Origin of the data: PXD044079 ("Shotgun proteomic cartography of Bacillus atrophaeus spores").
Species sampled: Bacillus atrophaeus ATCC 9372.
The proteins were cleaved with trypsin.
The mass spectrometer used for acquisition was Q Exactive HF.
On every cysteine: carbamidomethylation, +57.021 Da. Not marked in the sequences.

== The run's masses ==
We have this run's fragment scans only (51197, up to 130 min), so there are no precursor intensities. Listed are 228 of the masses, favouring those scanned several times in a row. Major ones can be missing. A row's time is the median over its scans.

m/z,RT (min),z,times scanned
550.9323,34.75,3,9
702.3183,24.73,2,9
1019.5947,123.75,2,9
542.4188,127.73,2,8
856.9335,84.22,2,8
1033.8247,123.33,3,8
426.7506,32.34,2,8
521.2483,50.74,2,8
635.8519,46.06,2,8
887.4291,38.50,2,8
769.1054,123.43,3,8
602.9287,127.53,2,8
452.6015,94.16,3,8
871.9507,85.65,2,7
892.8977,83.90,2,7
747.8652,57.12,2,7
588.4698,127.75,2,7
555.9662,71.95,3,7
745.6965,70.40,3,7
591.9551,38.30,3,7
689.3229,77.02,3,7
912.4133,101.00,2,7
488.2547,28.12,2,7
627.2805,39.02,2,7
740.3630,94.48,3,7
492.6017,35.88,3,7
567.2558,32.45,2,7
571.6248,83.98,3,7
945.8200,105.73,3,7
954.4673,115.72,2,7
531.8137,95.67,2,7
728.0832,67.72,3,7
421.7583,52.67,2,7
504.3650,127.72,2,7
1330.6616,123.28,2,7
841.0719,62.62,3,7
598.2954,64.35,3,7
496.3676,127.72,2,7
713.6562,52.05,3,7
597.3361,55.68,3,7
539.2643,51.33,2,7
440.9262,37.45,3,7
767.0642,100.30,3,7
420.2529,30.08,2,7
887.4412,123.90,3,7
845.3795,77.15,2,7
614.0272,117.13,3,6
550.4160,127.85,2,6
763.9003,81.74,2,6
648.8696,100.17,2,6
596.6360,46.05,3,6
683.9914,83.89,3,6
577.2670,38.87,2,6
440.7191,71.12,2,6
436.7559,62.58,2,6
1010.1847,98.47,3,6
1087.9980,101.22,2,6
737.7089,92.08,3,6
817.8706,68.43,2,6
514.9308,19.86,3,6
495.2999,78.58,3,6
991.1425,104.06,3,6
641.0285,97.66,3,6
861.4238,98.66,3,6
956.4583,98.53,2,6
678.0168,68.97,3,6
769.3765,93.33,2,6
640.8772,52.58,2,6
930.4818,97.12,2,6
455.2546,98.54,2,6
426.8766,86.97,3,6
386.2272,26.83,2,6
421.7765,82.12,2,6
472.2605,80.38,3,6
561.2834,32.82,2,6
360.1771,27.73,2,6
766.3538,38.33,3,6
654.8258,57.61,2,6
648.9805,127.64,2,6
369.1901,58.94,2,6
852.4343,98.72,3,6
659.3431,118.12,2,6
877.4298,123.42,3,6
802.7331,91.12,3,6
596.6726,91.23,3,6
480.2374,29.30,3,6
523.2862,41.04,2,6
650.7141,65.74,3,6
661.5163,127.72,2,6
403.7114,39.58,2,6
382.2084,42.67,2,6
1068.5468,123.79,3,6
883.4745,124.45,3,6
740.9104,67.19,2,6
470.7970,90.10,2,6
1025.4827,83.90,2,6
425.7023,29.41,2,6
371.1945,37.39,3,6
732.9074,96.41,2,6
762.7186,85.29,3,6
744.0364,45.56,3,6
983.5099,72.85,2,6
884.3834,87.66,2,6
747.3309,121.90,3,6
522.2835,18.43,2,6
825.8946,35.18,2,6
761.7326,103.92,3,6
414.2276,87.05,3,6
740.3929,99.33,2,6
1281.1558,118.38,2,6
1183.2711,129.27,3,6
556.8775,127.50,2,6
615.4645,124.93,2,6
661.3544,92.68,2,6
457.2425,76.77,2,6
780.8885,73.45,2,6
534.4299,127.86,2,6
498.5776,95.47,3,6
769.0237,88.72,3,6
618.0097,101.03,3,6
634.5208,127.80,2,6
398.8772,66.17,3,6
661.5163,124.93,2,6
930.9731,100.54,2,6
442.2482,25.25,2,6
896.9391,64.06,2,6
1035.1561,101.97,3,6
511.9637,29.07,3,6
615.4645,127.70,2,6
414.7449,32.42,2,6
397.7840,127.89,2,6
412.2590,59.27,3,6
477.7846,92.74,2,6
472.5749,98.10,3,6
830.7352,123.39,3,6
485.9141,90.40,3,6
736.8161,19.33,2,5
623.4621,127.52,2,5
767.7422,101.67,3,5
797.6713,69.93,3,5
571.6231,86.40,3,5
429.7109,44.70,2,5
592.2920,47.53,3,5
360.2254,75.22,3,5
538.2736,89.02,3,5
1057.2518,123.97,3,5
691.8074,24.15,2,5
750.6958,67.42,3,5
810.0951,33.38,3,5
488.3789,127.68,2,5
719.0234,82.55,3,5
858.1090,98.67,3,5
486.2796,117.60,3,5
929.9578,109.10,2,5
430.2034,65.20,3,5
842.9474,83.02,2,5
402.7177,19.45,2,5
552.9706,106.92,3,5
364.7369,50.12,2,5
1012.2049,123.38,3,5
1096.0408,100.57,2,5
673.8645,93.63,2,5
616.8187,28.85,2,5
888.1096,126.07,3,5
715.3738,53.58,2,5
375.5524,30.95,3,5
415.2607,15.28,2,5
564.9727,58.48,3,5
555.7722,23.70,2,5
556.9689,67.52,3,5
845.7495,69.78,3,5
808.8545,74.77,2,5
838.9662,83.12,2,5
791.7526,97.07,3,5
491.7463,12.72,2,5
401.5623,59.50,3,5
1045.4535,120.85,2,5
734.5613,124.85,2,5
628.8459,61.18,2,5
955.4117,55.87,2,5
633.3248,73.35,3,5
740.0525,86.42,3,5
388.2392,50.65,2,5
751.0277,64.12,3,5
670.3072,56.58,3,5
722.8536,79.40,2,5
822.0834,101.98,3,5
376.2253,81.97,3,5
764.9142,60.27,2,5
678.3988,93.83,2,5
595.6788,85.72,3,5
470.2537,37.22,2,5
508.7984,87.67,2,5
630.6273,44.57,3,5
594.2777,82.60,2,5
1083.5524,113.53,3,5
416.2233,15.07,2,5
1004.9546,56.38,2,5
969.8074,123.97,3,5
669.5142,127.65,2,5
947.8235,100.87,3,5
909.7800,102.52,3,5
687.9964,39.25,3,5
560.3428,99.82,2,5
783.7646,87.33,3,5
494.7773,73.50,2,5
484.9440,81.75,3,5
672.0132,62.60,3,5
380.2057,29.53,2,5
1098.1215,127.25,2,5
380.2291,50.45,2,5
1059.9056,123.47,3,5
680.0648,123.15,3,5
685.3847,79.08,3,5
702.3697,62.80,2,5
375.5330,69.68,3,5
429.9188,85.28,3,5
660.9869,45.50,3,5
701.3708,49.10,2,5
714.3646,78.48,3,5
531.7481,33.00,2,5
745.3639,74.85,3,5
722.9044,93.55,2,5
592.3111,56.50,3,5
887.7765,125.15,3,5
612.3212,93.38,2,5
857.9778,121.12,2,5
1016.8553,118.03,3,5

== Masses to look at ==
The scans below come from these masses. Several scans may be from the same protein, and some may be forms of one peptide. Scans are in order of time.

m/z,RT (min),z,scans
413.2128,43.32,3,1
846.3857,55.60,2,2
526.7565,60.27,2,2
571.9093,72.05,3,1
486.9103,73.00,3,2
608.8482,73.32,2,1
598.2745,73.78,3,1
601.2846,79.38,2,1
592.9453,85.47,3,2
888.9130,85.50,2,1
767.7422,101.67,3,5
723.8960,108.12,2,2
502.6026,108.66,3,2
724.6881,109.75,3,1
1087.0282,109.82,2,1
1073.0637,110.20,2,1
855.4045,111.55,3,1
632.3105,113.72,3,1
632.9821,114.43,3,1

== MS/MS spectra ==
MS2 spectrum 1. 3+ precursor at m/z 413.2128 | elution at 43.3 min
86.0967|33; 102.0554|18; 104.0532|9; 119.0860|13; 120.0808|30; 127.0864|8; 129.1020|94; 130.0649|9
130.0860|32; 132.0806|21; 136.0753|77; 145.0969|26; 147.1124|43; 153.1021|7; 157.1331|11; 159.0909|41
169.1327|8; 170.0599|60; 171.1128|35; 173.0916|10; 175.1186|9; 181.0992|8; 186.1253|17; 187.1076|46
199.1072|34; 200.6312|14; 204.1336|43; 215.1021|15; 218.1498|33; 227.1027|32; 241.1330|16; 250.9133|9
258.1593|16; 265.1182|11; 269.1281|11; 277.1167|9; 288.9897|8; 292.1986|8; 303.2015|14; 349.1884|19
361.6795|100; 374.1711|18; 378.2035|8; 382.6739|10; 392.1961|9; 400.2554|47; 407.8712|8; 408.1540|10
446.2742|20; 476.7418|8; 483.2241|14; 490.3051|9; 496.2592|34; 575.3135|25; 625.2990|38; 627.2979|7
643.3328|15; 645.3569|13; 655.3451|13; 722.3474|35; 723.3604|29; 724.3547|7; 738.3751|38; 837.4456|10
Possible sequences:
1. WVDVYENKGK (99%)
Peak labels: 102.06: immonium E, 129.10: y1-H2O, 130.09: y1-NH3, 136.08: immonium Y, 147.11: y1, 159.09: immonium W, 186.13: y2-H2O, 187.11: y2-NH3, 204.13: y2, 258.16: a2, 446.27: y4, 476.74: y8²⁺, 575.31: y5, 738.38: y6, 837.45: y7
Probably mixed in: KITFTGSTPVGK, 3+, precursor 412.57. Ions: 303.20: y3, 400.26: y4, 490.31: b4, 645.36: y7

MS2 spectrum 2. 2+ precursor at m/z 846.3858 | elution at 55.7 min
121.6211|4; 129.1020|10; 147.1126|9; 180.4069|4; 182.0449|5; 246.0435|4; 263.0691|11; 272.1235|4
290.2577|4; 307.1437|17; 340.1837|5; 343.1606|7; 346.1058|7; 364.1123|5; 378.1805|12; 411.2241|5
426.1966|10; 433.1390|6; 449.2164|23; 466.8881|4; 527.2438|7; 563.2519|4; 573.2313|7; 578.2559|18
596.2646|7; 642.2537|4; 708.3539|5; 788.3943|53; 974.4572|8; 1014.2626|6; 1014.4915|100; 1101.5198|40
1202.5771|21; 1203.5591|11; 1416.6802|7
Possible sequences:
1. AGVDM[Oxidation]TSPEPIEAACK (99%)
Peak labels: 129.10: y1-H2O, 147.11: y1, 263.07: DM[Oxidation] internal, 272.12: GVD internal, 307.14: y2, 340.18: EPI internal, 343.16: b4, 378.18: y3, 411.22: PIEA internal, 426.20: b5-CH4SO, 449.22: y4, 527.24: b6-CH4SO, 573.23: b6-H2O, 578.26: y5, 788.39: y7, 1014.49: y9, 1101.52: y10, 1202.58: y11

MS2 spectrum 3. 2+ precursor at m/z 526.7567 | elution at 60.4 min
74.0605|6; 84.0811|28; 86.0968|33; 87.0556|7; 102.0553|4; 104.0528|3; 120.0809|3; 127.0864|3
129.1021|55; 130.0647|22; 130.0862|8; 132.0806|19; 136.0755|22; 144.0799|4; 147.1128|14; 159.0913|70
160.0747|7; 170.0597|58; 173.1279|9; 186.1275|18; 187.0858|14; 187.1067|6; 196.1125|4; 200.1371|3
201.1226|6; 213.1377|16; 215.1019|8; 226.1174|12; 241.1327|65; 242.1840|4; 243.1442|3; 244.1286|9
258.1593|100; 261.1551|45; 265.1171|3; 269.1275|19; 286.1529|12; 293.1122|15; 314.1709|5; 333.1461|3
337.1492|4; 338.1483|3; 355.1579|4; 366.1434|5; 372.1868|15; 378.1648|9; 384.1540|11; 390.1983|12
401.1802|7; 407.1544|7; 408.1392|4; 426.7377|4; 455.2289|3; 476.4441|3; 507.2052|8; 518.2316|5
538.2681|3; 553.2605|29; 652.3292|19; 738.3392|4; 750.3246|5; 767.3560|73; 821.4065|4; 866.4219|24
Relative to scan 1, the neutral mass is about 185.12 Da lighter. The peaks in common include that scan's y1. Moved by the same mass: scan 1's y4 to 261.16 (y2 here), y5 to 390.20 (y3 here), y6 to 553.26 (y4 here), y7 to 652.33 (y5 here).
Possible sequences:
1. WVDVYENK (99%)
Peak labels: 84.08: immonium K-NH3, 87.06: immonium N, 102.06: immonium E, 129.10: y1-H2O, 130.09: y1-NH3, 136.08: immonium Y, 147.11: y1, 159.09: immonium W, 187.11: VD-CO internal, 215.10: VD internal, 243.14: y2-H2O, 244.13: y2-NH3, 258.16: a2, 261.16: y2, 265.12: YE-CO internal, 286.15: b2, 293.11: YE internal, 314.17: VDV internal, 372.19: y3-H2O, 378.16: DVY internal, 390.20: y3, 401.18: b3, 407.15: YEN internal, 507.21: DVYE internal, 553.26: y4, 652.33: y5, 750.32: y6-NH3, 767.36: y6, 866.42: y7

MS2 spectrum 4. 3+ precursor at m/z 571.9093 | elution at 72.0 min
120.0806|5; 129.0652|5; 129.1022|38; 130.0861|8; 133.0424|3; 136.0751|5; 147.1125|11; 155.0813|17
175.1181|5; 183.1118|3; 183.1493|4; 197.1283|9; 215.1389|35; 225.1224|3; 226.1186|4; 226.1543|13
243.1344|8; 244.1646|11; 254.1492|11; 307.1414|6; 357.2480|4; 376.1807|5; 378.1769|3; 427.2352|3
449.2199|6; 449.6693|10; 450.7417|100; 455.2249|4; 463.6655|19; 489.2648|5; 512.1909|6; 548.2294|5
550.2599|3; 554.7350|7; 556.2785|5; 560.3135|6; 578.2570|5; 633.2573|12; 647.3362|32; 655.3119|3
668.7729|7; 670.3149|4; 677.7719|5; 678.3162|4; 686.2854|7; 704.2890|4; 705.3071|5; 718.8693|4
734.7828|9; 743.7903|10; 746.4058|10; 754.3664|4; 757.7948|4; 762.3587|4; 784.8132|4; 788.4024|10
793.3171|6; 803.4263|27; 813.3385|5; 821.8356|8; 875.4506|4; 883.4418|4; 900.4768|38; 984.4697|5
Against scan 2, this peptide measures about 21.95 Da heavier. The peaks in common include that scan's y1, y2, y3, y4, y5 and y7.
Possible sequences:
1. AGVDMTSPEPIEAACK, carrying a calcium ion in place of two protons (+37.947 Da) at an undetermined site (90%)
Peak labels: 129.07: b2, 129.10: y1-H2O, 130.09: y1-NH3, 133.04: immonium C(cam), 147.11: y1, 307.14: y2, 378.18: y3, 449.22: y4, 548.23: y15³⁺, 578.26: y5, 677.77: y12-NH3²⁺, 686.29: y12²⁺, 734.78: y13-H2O²⁺, 743.79: y13²⁺, 784.81: y14-NH3²⁺, 788.40: y7, 793.32: y14²⁺, 813.34: y15-NH3²⁺, 821.84: y15²⁺

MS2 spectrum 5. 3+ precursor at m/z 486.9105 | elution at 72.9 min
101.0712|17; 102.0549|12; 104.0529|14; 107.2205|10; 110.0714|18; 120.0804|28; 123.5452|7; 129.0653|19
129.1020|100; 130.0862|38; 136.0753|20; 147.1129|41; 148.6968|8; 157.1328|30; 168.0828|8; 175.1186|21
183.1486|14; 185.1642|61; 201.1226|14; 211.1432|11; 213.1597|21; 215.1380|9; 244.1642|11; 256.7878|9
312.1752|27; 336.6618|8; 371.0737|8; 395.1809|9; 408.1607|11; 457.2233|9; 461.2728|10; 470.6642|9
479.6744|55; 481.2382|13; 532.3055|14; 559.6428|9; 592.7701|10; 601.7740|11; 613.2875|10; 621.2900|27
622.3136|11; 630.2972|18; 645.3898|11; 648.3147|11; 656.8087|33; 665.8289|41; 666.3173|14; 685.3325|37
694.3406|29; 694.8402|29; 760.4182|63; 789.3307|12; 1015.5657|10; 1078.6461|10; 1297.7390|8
Possible sequences:
1. AGSSEYPIDILKK with a calcium ion in place of two protons (+37.947 Da) (unlocalised) (40%)
Peak labels: 101.07: a2, 129.07: b2, 129.10: y1-H2O, 130.09: y1-NH3, 136.08: immonium Y, 147.11: y1, 622.31: y10²⁺, 656.81: b12²⁺, 665.83: y11²⁺, 685.33: y12-H2O²⁺, 694.34: y12²⁺, 694.84: y12²⁺ isotope

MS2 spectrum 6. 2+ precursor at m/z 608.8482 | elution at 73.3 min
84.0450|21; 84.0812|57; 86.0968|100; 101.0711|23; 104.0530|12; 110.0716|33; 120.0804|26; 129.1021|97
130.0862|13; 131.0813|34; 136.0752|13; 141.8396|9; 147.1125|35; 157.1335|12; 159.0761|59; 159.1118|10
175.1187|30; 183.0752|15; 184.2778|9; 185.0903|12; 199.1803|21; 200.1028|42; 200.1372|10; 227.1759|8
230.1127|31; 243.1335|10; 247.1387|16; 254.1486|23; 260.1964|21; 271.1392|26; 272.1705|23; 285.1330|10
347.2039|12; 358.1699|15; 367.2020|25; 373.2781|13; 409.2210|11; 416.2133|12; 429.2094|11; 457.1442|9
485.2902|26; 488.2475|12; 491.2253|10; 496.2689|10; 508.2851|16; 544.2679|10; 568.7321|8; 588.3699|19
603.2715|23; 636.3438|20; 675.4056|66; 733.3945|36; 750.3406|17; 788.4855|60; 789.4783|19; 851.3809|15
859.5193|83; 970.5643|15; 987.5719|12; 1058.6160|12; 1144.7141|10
Possible sequences:
1. SAAQALSSQILK (99%)
Peak labels: 84.05: immonium Q-NH3, 84.08: immonium K-NH3, 86.10: immonium L/I, 101.07: immonium Q, 129.10: y1-H2O, 130.09: y1-NH3, 131.08: a2, 147.11: y1, 159.08: b2, 199.18: IL-CO internal, 200.10: AQ internal, 227.18: IL internal, 230.11: b3, 260.20: y2, 271.14: AAQ internal, 358.17: b4, 373.28: y3, 416.21: LSSQ internal, 429.21: b5, 485.29: y9-H2O²⁺, 588.37: y5, 675.41: y6, 788.49: y7, 859.52: y8, 970.56: y9-NH3, 987.57: y9, 1058.62: y10

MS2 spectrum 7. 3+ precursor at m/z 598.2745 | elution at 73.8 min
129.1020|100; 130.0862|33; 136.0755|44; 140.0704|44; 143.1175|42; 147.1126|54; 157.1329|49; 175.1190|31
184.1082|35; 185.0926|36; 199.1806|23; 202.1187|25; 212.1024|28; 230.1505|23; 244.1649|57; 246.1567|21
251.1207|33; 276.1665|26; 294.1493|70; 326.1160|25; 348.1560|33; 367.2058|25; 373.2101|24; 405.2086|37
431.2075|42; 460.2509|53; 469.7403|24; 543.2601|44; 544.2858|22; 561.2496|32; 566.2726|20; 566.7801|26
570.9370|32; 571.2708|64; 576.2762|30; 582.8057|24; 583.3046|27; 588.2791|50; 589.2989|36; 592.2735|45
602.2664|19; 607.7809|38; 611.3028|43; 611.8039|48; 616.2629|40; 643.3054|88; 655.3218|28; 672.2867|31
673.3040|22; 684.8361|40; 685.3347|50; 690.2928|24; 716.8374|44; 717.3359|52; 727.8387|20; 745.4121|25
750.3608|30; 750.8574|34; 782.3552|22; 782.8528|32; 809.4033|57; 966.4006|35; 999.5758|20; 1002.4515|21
Possible sequences:
1. QTMFAEFEHQIHM[Oxidation]K (99%)
Peak labels: 129.10: y1-H2O, 130.09: y1-NH3, 147.11: y1, 202.12: a2, 212.10: b2-H2O, 230.15: y2-CH4SO, 294.15: y2, 348.16: FAE internal, 367.21: y3-CH4SO, 373.21: y6-CH4SO²⁺, 405.21: y6²⁺, 431.21: y3, 543.26: y8²⁺, 544.29: y4, 561.25: b9²⁺, 592.27: p-H2O³⁺, 607.78: y9²⁺, 611.30: y10-CH4SO²⁺, 611.80: y10-CH4SO²⁺ isotope, 616.26: b10-H2O²⁺, 643.31: y10²⁺, 655.32: y5-NH3, 673.30: b11-NH3²⁺, 684.84: y11-CH4SO²⁺, 685.33: y11-CH4SO²⁺ isotope, 690.29: b6-H2O, 716.84: y11²⁺, 717.34: y11²⁺ isotope, 745.41: y6-CH4SO, 750.36: y12-CH4SO²⁺, 750.86: y12-CH4SO²⁺ isotope, 782.36: y12²⁺, 782.85: y12²⁺ isotope, 809.40: y6, 966.40: b8-H2O

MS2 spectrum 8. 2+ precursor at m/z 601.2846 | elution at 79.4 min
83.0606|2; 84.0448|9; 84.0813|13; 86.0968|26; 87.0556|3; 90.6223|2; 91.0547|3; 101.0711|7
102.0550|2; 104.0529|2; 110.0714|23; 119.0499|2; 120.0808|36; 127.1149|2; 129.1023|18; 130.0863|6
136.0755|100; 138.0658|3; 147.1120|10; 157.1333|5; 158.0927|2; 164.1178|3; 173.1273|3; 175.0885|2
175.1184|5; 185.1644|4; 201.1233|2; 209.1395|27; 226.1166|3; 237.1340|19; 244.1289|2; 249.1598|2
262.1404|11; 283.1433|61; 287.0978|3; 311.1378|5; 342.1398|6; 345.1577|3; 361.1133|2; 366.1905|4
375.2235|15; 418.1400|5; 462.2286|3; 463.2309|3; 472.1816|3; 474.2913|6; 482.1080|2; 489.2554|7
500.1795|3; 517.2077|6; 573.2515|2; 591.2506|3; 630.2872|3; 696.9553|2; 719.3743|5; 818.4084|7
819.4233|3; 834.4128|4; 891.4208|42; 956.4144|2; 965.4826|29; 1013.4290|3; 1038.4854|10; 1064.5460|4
Possible sequences:
1. YFGDNMVIDK (99%)
Peak labels: 84.08: immonium K-NH3, 86.10: immonium L/I, 87.06: immonium N, 104.05: immonium M, 120.08: immonium F, 129.10: y1-H2O, 130.09: y1-NH3, 136.08: immonium Y, 147.11: y1, 244.13: y2-H2O, 262.14: y2, 283.14: a2, 287.10: GDN internal, 311.14: b2, 345.16: NMV internal, 375.22: y3, 418.14: GDNM internal, 474.29: y4, 719.37: y6, 891.42: y8, 1038.49: y9
Probably mixed in: HVFTIDWAGR, 2+, precursor 601.31. Ions: 175.12: y1, 237.13: b2, 489.26: y4, 818.41: y7, 965.48: y8, 1064.55: y9

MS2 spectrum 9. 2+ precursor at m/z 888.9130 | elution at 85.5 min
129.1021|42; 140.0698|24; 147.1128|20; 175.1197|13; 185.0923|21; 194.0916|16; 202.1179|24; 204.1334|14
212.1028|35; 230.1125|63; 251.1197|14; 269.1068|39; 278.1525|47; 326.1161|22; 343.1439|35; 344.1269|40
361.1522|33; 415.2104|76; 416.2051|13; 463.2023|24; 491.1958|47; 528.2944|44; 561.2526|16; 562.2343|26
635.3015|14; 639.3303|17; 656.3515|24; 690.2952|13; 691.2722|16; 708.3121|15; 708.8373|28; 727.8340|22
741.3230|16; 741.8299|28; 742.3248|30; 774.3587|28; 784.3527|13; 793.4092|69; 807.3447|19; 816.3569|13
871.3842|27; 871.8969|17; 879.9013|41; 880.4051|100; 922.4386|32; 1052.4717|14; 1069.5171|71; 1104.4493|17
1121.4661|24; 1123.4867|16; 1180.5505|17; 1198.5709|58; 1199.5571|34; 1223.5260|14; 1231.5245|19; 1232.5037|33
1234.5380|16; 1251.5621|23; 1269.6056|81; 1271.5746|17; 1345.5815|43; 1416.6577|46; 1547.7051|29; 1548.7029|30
Against scan 7, this peptide measures about 15.99 Da lighter. Recurring here: that scan's y1. Moved by the same mass, divided by the ion's charge: scan 7's y2 to 278.15, y3 to 415.21, y4 to 528.29, y6 to 793.41, y10²⁺ to 635.30.
Possible sequences:
1. QTMFAEFEHQIHMK (99%)
Peak labels: 129.10: y1-H2O, 147.11: y1, 202.12: a2, 212.10: b2-H2O, 230.11: b2, 269.11: HM internal, 278.15: y2, 343.14: b3-H2O, 344.13: b3-NH3, 361.15: b3, 415.21: y3, 491.20: b4-NH3, 528.29: y4, 561.25: b5-H2O, 562.23: b5-NH3, 635.30: y10²⁺, 639.33: y5-NH3, 656.35: y5, 690.30: b6-H2O, 691.27: b6-NH3, 708.84: y11²⁺, 741.32: b12-H2O²⁺, 741.83: b12-NH3²⁺, 742.32: b12-NH3²⁺ isotope, 774.36: y12²⁺, 793.41: y6, 807.34: b13-NH3²⁺, 879.90: p-H2O²⁺, 880.41: p-NH3²⁺, 1069.52: y8, 1104.45: b9-NH3, 1121.47: b9, 1180.55: y9-H2O, 1198.57: y9, 1231.52: b10-H2O, 1232.50: b10-NH3, 1269.61: y10, 1345.58: b11-NH3, 1416.66: y11, 1547.71: y12, 1548.70: y12 isotope

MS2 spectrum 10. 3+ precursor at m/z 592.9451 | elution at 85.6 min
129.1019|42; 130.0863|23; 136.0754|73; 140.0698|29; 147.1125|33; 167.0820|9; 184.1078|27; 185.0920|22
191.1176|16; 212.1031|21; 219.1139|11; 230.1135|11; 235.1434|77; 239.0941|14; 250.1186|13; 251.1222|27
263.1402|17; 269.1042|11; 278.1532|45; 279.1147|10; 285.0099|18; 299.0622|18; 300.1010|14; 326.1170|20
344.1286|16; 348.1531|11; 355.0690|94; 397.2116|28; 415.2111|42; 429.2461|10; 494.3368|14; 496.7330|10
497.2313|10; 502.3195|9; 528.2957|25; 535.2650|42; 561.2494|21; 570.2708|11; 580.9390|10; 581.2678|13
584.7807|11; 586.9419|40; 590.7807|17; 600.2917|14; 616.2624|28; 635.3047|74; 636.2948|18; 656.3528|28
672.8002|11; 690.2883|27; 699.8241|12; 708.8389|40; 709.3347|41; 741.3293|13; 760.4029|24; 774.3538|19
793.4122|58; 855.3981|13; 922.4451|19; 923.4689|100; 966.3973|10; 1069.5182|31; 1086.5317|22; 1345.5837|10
The same neutral mass as scan 9, in a different charge state and at about the same time. The peaks in common include that scan's y3, y4, y5, y6, y8, y10²⁺, y11²⁺ and y12²⁺.
Possible sequences:
1. QTMFAEFEHQIHMK (99%)
Peak labels: 129.10: y1-H2O, 130.09: y1-NH3, 147.11: y1, 191.12: FA-CO internal, 212.10: b2-H2O, 219.11: FA internal, 230.11: b2, 251.12: MF-CO internal, 269.10: HM internal, 278.15: y2, 279.11: MF internal, 344.13: b3-NH3, 348.15: FAE internal, 397.21: y6²⁺, 415.21: y3, 528.30: y4, 535.27: y8²⁺, 586.94: p-H2O³⁺, 590.78: y9-H2O²⁺, 616.26: b10-H2O²⁺, 635.30: y10²⁺, 656.35: y5, 672.80: b11-H2O²⁺, 690.29: b6-H2O, 708.84: y11²⁺, 709.33: y11²⁺ isotope, 741.33: b12-H2O²⁺, 774.35: y12²⁺, 793.41: y6, 966.40: b8-H2O, 1069.52: y8, 1345.58: b11-NH3
Probably mixed in: VYYEELLEK, 2+, precursor 593.31. Ions: 263.14: b2, 502.32: y4, 760.40: y6, 923.47: y7, 1086.53: y8

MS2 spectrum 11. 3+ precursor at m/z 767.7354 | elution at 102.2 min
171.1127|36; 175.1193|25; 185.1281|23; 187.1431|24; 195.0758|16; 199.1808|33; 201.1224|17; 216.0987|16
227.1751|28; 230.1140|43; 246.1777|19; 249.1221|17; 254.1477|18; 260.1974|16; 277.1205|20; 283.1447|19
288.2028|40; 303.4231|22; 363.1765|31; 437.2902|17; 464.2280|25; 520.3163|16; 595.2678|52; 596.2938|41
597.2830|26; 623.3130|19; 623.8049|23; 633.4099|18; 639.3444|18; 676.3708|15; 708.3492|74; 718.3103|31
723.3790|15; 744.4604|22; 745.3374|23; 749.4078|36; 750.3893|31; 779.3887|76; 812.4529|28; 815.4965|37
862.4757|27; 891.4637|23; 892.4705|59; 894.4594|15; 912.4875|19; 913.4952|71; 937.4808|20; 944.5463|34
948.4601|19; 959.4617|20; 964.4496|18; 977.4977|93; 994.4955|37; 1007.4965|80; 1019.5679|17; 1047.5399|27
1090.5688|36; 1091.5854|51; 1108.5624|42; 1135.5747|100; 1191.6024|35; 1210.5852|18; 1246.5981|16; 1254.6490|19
Possible sequences: no peptide assigned

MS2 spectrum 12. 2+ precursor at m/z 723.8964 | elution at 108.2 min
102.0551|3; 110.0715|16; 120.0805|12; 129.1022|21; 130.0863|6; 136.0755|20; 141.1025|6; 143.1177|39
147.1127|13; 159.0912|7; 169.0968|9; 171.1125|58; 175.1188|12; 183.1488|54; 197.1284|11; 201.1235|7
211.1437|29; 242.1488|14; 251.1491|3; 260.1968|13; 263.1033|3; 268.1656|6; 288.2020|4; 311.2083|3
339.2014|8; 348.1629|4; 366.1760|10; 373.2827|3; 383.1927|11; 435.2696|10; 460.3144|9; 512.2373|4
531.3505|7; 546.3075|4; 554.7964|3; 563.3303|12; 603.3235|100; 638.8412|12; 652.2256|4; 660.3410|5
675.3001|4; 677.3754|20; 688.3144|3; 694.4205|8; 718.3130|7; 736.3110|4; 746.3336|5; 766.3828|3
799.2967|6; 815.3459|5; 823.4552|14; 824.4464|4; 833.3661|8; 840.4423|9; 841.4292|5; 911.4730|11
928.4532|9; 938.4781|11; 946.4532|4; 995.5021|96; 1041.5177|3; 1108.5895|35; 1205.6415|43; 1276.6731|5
Possible sequences:
1. GLAPLGDEYASILK (99%)
Peak labels: 102.06: immonium E, 129.10: y1-H2O, 130.09: y1-NH3, 136.08: immonium Y, 141.10: AP-CO internal, 143.12: a2, 147.11: y1, 169.10: AP internal, 171.11: b2, 183.15: PL-CO internal, 201.12: SI internal, 211.14: PL internal, 242.15: b3, 260.20: y2, 268.17: PLG internal, 311.21: a4, 339.20: b4, 373.28: y3, 383.19: PLGD internal, 460.31: y4, 512.24: PLGDE internal, 531.35: y5, 554.80: y10²⁺, 603.32: y11²⁺, 638.84: y12²⁺, 675.30: PLGDEY internal, 694.42: y6, 823.46: y7, 938.48: y8, 995.50: y9, 1108.59: y10, 1205.64: y11, 1276.67: y12

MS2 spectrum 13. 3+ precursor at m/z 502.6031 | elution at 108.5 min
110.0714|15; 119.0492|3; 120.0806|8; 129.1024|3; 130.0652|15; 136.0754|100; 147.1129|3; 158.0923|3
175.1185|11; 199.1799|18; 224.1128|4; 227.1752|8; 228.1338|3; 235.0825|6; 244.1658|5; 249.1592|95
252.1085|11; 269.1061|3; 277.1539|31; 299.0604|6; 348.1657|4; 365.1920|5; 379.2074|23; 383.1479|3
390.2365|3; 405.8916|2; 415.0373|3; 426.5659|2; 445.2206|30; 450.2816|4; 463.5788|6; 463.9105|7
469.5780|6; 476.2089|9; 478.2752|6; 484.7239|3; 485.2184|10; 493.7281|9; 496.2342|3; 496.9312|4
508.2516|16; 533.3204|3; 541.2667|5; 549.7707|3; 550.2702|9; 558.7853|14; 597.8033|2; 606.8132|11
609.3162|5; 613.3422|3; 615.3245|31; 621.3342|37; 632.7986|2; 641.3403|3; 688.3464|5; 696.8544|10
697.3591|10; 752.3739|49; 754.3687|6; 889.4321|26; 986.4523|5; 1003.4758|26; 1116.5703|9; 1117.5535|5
Possible sequences:
1. LYLLNHMLEGFR (99%)
Peak labels: 110.07: immonium H, 120.08: immonium F, 136.08: immonium Y, 158.09: y1-NH3, 175.12: y1, 199.18: LL-CO internal, 224.11: NH-CO internal, 227.18: LL internal, 228.13: LN internal, 249.16: a2, 252.11: NH internal, 269.11: HM internal, 277.15: b2, 365.19: LNH internal, 379.21: y3, 383.15: NHM internal, 390.24: b3, 445.22: y7²⁺, 478.28: LLNH internal, 493.73: y8-NH3²⁺, 496.23: LNHM internal, 496.93: p-NH3³⁺, 508.25: y4, 550.27: y9-NH3²⁺, 558.79: y9²⁺, 606.81: y10-NH3²⁺, 615.32: y10²⁺, 621.33: y5, 688.35: y11-NH3²⁺, 696.85: y11²⁺, 697.36: y11²⁺ isotope, 752.37: y6, 889.43: y7, 986.45: y8-NH3, 1003.48: y8

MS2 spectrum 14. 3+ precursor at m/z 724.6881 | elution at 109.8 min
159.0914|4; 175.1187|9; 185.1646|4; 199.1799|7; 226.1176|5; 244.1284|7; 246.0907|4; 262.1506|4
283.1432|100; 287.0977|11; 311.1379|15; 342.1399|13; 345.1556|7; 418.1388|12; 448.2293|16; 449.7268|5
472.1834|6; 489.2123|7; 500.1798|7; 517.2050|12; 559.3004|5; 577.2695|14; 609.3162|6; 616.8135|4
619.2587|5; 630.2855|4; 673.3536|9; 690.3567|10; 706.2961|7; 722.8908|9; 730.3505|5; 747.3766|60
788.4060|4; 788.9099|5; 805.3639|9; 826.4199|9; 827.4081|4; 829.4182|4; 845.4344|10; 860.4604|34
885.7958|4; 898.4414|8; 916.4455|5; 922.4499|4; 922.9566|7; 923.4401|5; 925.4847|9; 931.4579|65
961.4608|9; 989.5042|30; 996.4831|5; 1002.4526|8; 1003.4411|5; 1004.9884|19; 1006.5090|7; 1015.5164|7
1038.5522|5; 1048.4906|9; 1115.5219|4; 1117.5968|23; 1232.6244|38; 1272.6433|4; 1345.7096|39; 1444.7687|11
Relative to scan 8, this peptide measures about 970.49 Da heavier. The peaks in common include scan 8's b2. Shifted by that mass: that scan's y1 to 1117.60 (y9 here), y2 to 1232.62 (y10 here), y3 to 1345.71 (y11 here), y4 to 1444.77 (y12 here).
Possible sequences:
1. YFGDNMVIDKEIGLEWSR (99%)
Peak labels: 159.09: immonium W, 175.12: y1, 244.13: DK internal, 246.09: NM internal, 262.15: y2, 283.14: a2, 287.10: GDN internal, 311.14: b2, 345.16: NMV internal, 418.14: GDNM internal, 448.23: y3, 559.30: y9²⁺, 577.27: y4, 616.81: y10²⁺, 673.35: y11²⁺, 690.36: y5, 722.89: y12²⁺, 730.35: y6-NH3, 747.38: y6, 788.41: y13²⁺, 788.91: y13²⁺ isotope, 845.43: y14²⁺, 860.46: y7, 922.45: y16-H2O²⁺, 922.96: y16-H2O²⁺ isotope, 931.46: y16²⁺, 989.50: y8, 996.48: y17-NH3²⁺, 1004.99: y17²⁺, 1117.60: y9, 1232.62: y10, 1345.71: y11, 1444.77: y12

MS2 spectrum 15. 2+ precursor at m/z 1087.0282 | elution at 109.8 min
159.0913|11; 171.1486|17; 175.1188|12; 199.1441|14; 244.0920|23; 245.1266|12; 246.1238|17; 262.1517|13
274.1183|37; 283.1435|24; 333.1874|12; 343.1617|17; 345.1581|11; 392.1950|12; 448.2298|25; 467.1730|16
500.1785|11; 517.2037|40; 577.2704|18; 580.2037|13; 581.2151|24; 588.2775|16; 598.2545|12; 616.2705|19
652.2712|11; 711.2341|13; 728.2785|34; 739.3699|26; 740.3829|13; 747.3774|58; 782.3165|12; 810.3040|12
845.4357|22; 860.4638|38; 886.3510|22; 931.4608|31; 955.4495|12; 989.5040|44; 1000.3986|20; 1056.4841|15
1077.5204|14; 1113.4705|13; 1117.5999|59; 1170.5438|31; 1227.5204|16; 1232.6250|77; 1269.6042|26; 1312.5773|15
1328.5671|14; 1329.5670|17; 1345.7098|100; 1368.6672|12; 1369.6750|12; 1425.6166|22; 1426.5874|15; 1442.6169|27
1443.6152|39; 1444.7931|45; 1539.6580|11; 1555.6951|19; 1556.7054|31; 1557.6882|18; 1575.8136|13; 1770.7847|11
Possible sequences:
1. YFGDNMVIDKEIGLEWSR at M+1 (99%)
Peak labels: 159.09: immonium W, 175.12: y1, 245.13: y2-NH3, 246.12: WS-CO internal, 262.15: y2, 274.12: WS internal, 283.14: a2, 345.16: NMV internal, 448.23: y3, 577.27: y4, 580.20: b5-NH3, 711.23: b6-NH3, 728.28: b6, 747.38: y6, 810.30: b7-NH3, 845.44: y14²⁺, 860.46: y7, 931.46: y16²⁺, 989.50: y8, 1077.52: p-H2O²⁺, 1117.60: y9, 1232.63: y10, 1312.58: b11, 1345.71: y11, 1444.79: y12, 1575.81: y13

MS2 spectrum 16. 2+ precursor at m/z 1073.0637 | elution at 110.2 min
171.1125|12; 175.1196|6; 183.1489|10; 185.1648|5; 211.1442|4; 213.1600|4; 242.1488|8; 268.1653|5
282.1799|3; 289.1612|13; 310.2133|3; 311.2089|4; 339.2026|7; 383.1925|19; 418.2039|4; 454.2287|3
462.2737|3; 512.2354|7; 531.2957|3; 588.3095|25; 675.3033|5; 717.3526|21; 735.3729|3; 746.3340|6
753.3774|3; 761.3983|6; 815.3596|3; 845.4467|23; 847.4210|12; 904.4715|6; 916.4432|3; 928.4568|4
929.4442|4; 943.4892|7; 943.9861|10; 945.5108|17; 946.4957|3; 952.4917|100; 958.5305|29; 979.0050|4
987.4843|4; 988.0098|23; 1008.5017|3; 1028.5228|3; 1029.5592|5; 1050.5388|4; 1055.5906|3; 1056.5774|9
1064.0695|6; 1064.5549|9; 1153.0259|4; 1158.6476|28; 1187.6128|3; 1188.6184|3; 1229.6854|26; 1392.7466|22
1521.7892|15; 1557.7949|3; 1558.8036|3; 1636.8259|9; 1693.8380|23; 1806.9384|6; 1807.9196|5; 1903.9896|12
Compared with scan 12, the neutral mass is about 698.33 Da heavier. The peaks in common include that scan's b2, b3 and b4. Moved by the same mass: scan 12's y1 to 845.45 (y7 here), y2 to 958.53 (y8 here), y4 to 1158.65 (y10 here), y5 to 1229.69 (y11 here), y6 to 1392.75 (y12 here).
Possible sequences:
1. GLAPLGDEYASILKEGLENR (99%)
Peak labels: 171.11: b2, 175.12: y1, 183.15: PL-CO internal, 211.14: PL internal, 242.15: b3, 268.17: PLG internal, 282.18: LAP internal, 289.16: y2, 311.21: a4, 339.20: b4, 383.19: PLGD internal, 418.20: y3, 512.24: PLGDE internal, 588.31: y5, 717.35: y6, 735.37: b8-H2O, 753.38: b8, 761.40: y13²⁺, 845.45: y7, 847.42: y15²⁺, 916.44: b9, 943.49: y17-H2O²⁺, 943.99: y17-NH3²⁺, 952.49: y17²⁺, 958.53: y8, 979.01: y18-H2O²⁺, 987.48: b10, 988.01: y18²⁺, 1064.55: p-NH3²⁺, 1158.65: y10, 1229.69: y11, 1392.75: y12, 1521.79: y13, 1636.83: y14, 1693.84: y15, 1806.94: y16, 1903.99: y17

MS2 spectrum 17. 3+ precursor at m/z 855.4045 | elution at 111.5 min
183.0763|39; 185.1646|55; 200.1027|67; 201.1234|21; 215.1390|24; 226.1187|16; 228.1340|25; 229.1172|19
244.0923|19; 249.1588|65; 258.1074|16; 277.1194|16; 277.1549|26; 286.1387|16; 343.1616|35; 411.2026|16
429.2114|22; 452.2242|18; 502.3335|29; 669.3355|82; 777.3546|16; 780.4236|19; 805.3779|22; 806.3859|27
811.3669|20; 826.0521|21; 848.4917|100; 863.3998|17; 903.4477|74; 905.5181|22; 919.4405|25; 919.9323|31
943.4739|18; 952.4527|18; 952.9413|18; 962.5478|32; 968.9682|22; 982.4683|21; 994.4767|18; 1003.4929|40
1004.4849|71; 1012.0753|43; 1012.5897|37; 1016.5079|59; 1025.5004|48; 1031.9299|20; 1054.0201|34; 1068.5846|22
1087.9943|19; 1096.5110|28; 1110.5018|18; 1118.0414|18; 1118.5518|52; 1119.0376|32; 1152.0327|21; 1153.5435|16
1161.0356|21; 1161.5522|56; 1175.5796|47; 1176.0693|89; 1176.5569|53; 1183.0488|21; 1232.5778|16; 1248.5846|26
Possible sequences:
1. AQEGEPLTPELLSSMYYDLNKK plus a potassium ion in place of a proton (+37.956 Da), site not determined (40%)
Peak labels: 183.08: b2-NH3, 200.10: b2, 343.16: DLN internal, 502.33: y4, 780.42: y6, 943.47: y7, 1016.51: y17-H2O²⁺, 1025.50: y17²⁺, 1118.55: y19²⁺, 1161.55: y9, 1183.05: y20²⁺, 1248.58: y10

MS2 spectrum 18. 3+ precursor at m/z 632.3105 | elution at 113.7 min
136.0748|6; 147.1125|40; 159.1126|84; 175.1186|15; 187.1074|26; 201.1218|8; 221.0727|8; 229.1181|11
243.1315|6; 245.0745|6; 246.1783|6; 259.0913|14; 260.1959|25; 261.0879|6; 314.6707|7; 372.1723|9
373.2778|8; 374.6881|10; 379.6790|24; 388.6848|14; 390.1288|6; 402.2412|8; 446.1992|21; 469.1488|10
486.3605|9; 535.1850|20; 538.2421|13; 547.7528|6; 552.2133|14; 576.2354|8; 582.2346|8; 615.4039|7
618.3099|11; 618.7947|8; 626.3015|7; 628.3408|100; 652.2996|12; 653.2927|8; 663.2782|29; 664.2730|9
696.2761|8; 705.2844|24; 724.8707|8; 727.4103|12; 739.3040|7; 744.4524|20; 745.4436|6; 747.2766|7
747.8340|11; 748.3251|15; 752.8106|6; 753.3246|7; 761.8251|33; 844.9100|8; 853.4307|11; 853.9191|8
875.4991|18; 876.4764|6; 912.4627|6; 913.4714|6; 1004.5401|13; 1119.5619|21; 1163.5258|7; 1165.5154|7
Possible sequences:
1. M[Oxidation]FE[Dehydrated]EKLDEMEELLLK (45%)
2. M[Oxidation]FEE[Dehydrated]KLDEMEELLLK (45%)
The doubt is over which residue is modified.
Peak labels for the leading candidate: 147.11: y1, 201.12: LD-CO internal, 229.12: LD internal, 243.13: EL internal, 245.07: DE internal, 259.09: EE internal, 260.20: y2, 261.09: EM internal, 373.28: y3, 379.68: b6-H2O²⁺, 388.68: b6²⁺, 446.20: b7²⁺, 486.36: y4, 535.19: b4, 576.24: b9²⁺, 615.40: y5, 626.30: p-H2O³⁺, 663.28: b5, 696.28: b11-H2O²⁺, 705.28: b11²⁺, 727.41: y6-NH3, 744.45: y6, 752.81: b12-H2O²⁺, 753.32: b12-NH3²⁺, 761.83: b12²⁺, 875.50: y7, 1004.54: y8, 1119.56: y9

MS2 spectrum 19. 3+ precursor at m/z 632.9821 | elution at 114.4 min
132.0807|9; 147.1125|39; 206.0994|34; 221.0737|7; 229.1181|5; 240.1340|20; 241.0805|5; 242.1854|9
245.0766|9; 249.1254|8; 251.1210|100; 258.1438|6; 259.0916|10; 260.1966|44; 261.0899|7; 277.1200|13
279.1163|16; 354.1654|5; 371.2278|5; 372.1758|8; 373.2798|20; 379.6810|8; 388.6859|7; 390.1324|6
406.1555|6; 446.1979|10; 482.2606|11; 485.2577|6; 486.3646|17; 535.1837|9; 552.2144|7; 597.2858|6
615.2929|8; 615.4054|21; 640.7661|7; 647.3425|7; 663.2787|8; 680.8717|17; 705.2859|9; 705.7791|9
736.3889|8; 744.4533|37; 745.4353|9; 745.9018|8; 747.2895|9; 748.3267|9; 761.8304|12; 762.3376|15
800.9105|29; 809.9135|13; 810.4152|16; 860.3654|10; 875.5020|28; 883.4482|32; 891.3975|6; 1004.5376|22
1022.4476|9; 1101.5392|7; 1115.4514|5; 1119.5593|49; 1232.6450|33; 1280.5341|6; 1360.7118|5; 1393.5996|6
Possible sequences:
1. MFEEKLDEMEELLLK (99%)
Peak labels: 147.11: y1, 229.12: LD internal, 240.13: EK-H2O internal, 241.08: EE-H2O internal, 242.19: y2-H2O, 245.08: DE internal, 249.13: FE-CO internal, 251.12: a2, 258.14: EK internal, 259.09: EE internal, 260.20: y2, 261.09: EM internal, 277.12: FE internal, 279.12: b2, 354.17: EEL-H2O internal, 371.23: EKL internal, 372.18: EEL internal, 373.28: y3, 390.13: EME internal, 485.26: EELL internal, 486.36: y4, 615.41: y5, 680.87: y11²⁺, 736.39: y12-H2O²⁺, 744.45: y6, 800.91: y13-H2O²⁺, 809.91: y13²⁺, 810.42: y13²⁺ isotope, 883.45: y14²⁺, 1004.54: y8, 1022.45: b8, 1101.54: y9-H2O, 1119.56: y9, 1232.65: y10

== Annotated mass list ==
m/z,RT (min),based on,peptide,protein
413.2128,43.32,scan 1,WVDVYENKGK,Oligopeptidase F (A0ABM5LV82)
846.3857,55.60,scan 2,AGVDM[Oxidation]TSPEPIEAACK,Oligopeptidase F (A0ABM5LV82)
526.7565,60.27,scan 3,WVDVYENK,Oligopeptidase F (A0ABM5LV82)
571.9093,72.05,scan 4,"AGVDMTSPEPIEAACK, carrying a calcium ion in place of two protons (+37.947 Da) at an undetermined site",Oligopeptidase F (A0ABM5LV82)
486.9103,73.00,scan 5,"AGSSEYPIDILKK, carrying a calcium ion in place of two protons (+37.947 Da) at an undetermined site (only a guess)","Oligopeptidase F (A0ABM5LV82), if the peptide is right"
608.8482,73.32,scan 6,SAAQALSSQILK,Oligopeptidase F (A0ABM5LV82)
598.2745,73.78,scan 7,QTMFAEFEHQIHM[Oxidation]K,Oligopeptidase F (A0ABM5LV82)
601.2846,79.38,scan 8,YFGDNMVIDK,Oligopeptidase F (A0ABM5LV82)
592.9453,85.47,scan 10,QTMFAEFEHQIHMK,Oligopeptidase F (A0ABM5LV82)
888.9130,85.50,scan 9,QTMFAEFEHQIHMK,Oligopeptidase F (A0ABM5LV82)
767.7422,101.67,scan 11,not assigned,-
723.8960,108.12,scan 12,GLAPLGDEYASILK,Oligopeptidase F (A0ABM5LV82)
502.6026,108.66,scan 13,LYLLNHMLEGFR,Oligopeptidase F (A0ABM5LV82)
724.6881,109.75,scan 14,YFGDNMVIDKEIGLEWSR,Oligopeptidase F (A0ABM5LV82)
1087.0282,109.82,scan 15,YFGDNMVIDKEIGLEWSR at M+1,Oligopeptidase F (A0ABM5LV82)
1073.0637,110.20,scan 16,GLAPLGDEYASILKEGLENR,Oligopeptidase F (A0ABM5LV82)
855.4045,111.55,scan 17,AQEGEPLTPELLSSMYYDLNKK + a potassium ion in place of a proton (+37.956 Da) (site open) (only a guess),"Oligopeptidase F (A0ABM5LV82), if the peptide is right"
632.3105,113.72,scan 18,M[Oxidation]FE[Dehydrated]EKLDEMEELLLK (site uncertain),Oligopeptidase F (A0ABM5LV82)
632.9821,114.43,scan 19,MFEEKLDEMEELLLK,Oligopeptidase F (A0ABM5LV82)

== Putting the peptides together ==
- Scans 1, 2, 3, 4, 6, 7, 8, 9, 10, 12, 13, 14, 15, 16, 18 and 19: 11 peptides of Oligopeptidase F (BATR1942_03410, A0ABM5LV82). These scans cover residues 395-424, 509-520, 526-539, 562-579, 597-608 and 636-666 of its 670 residues. Scans 5 and 17 may belong here too.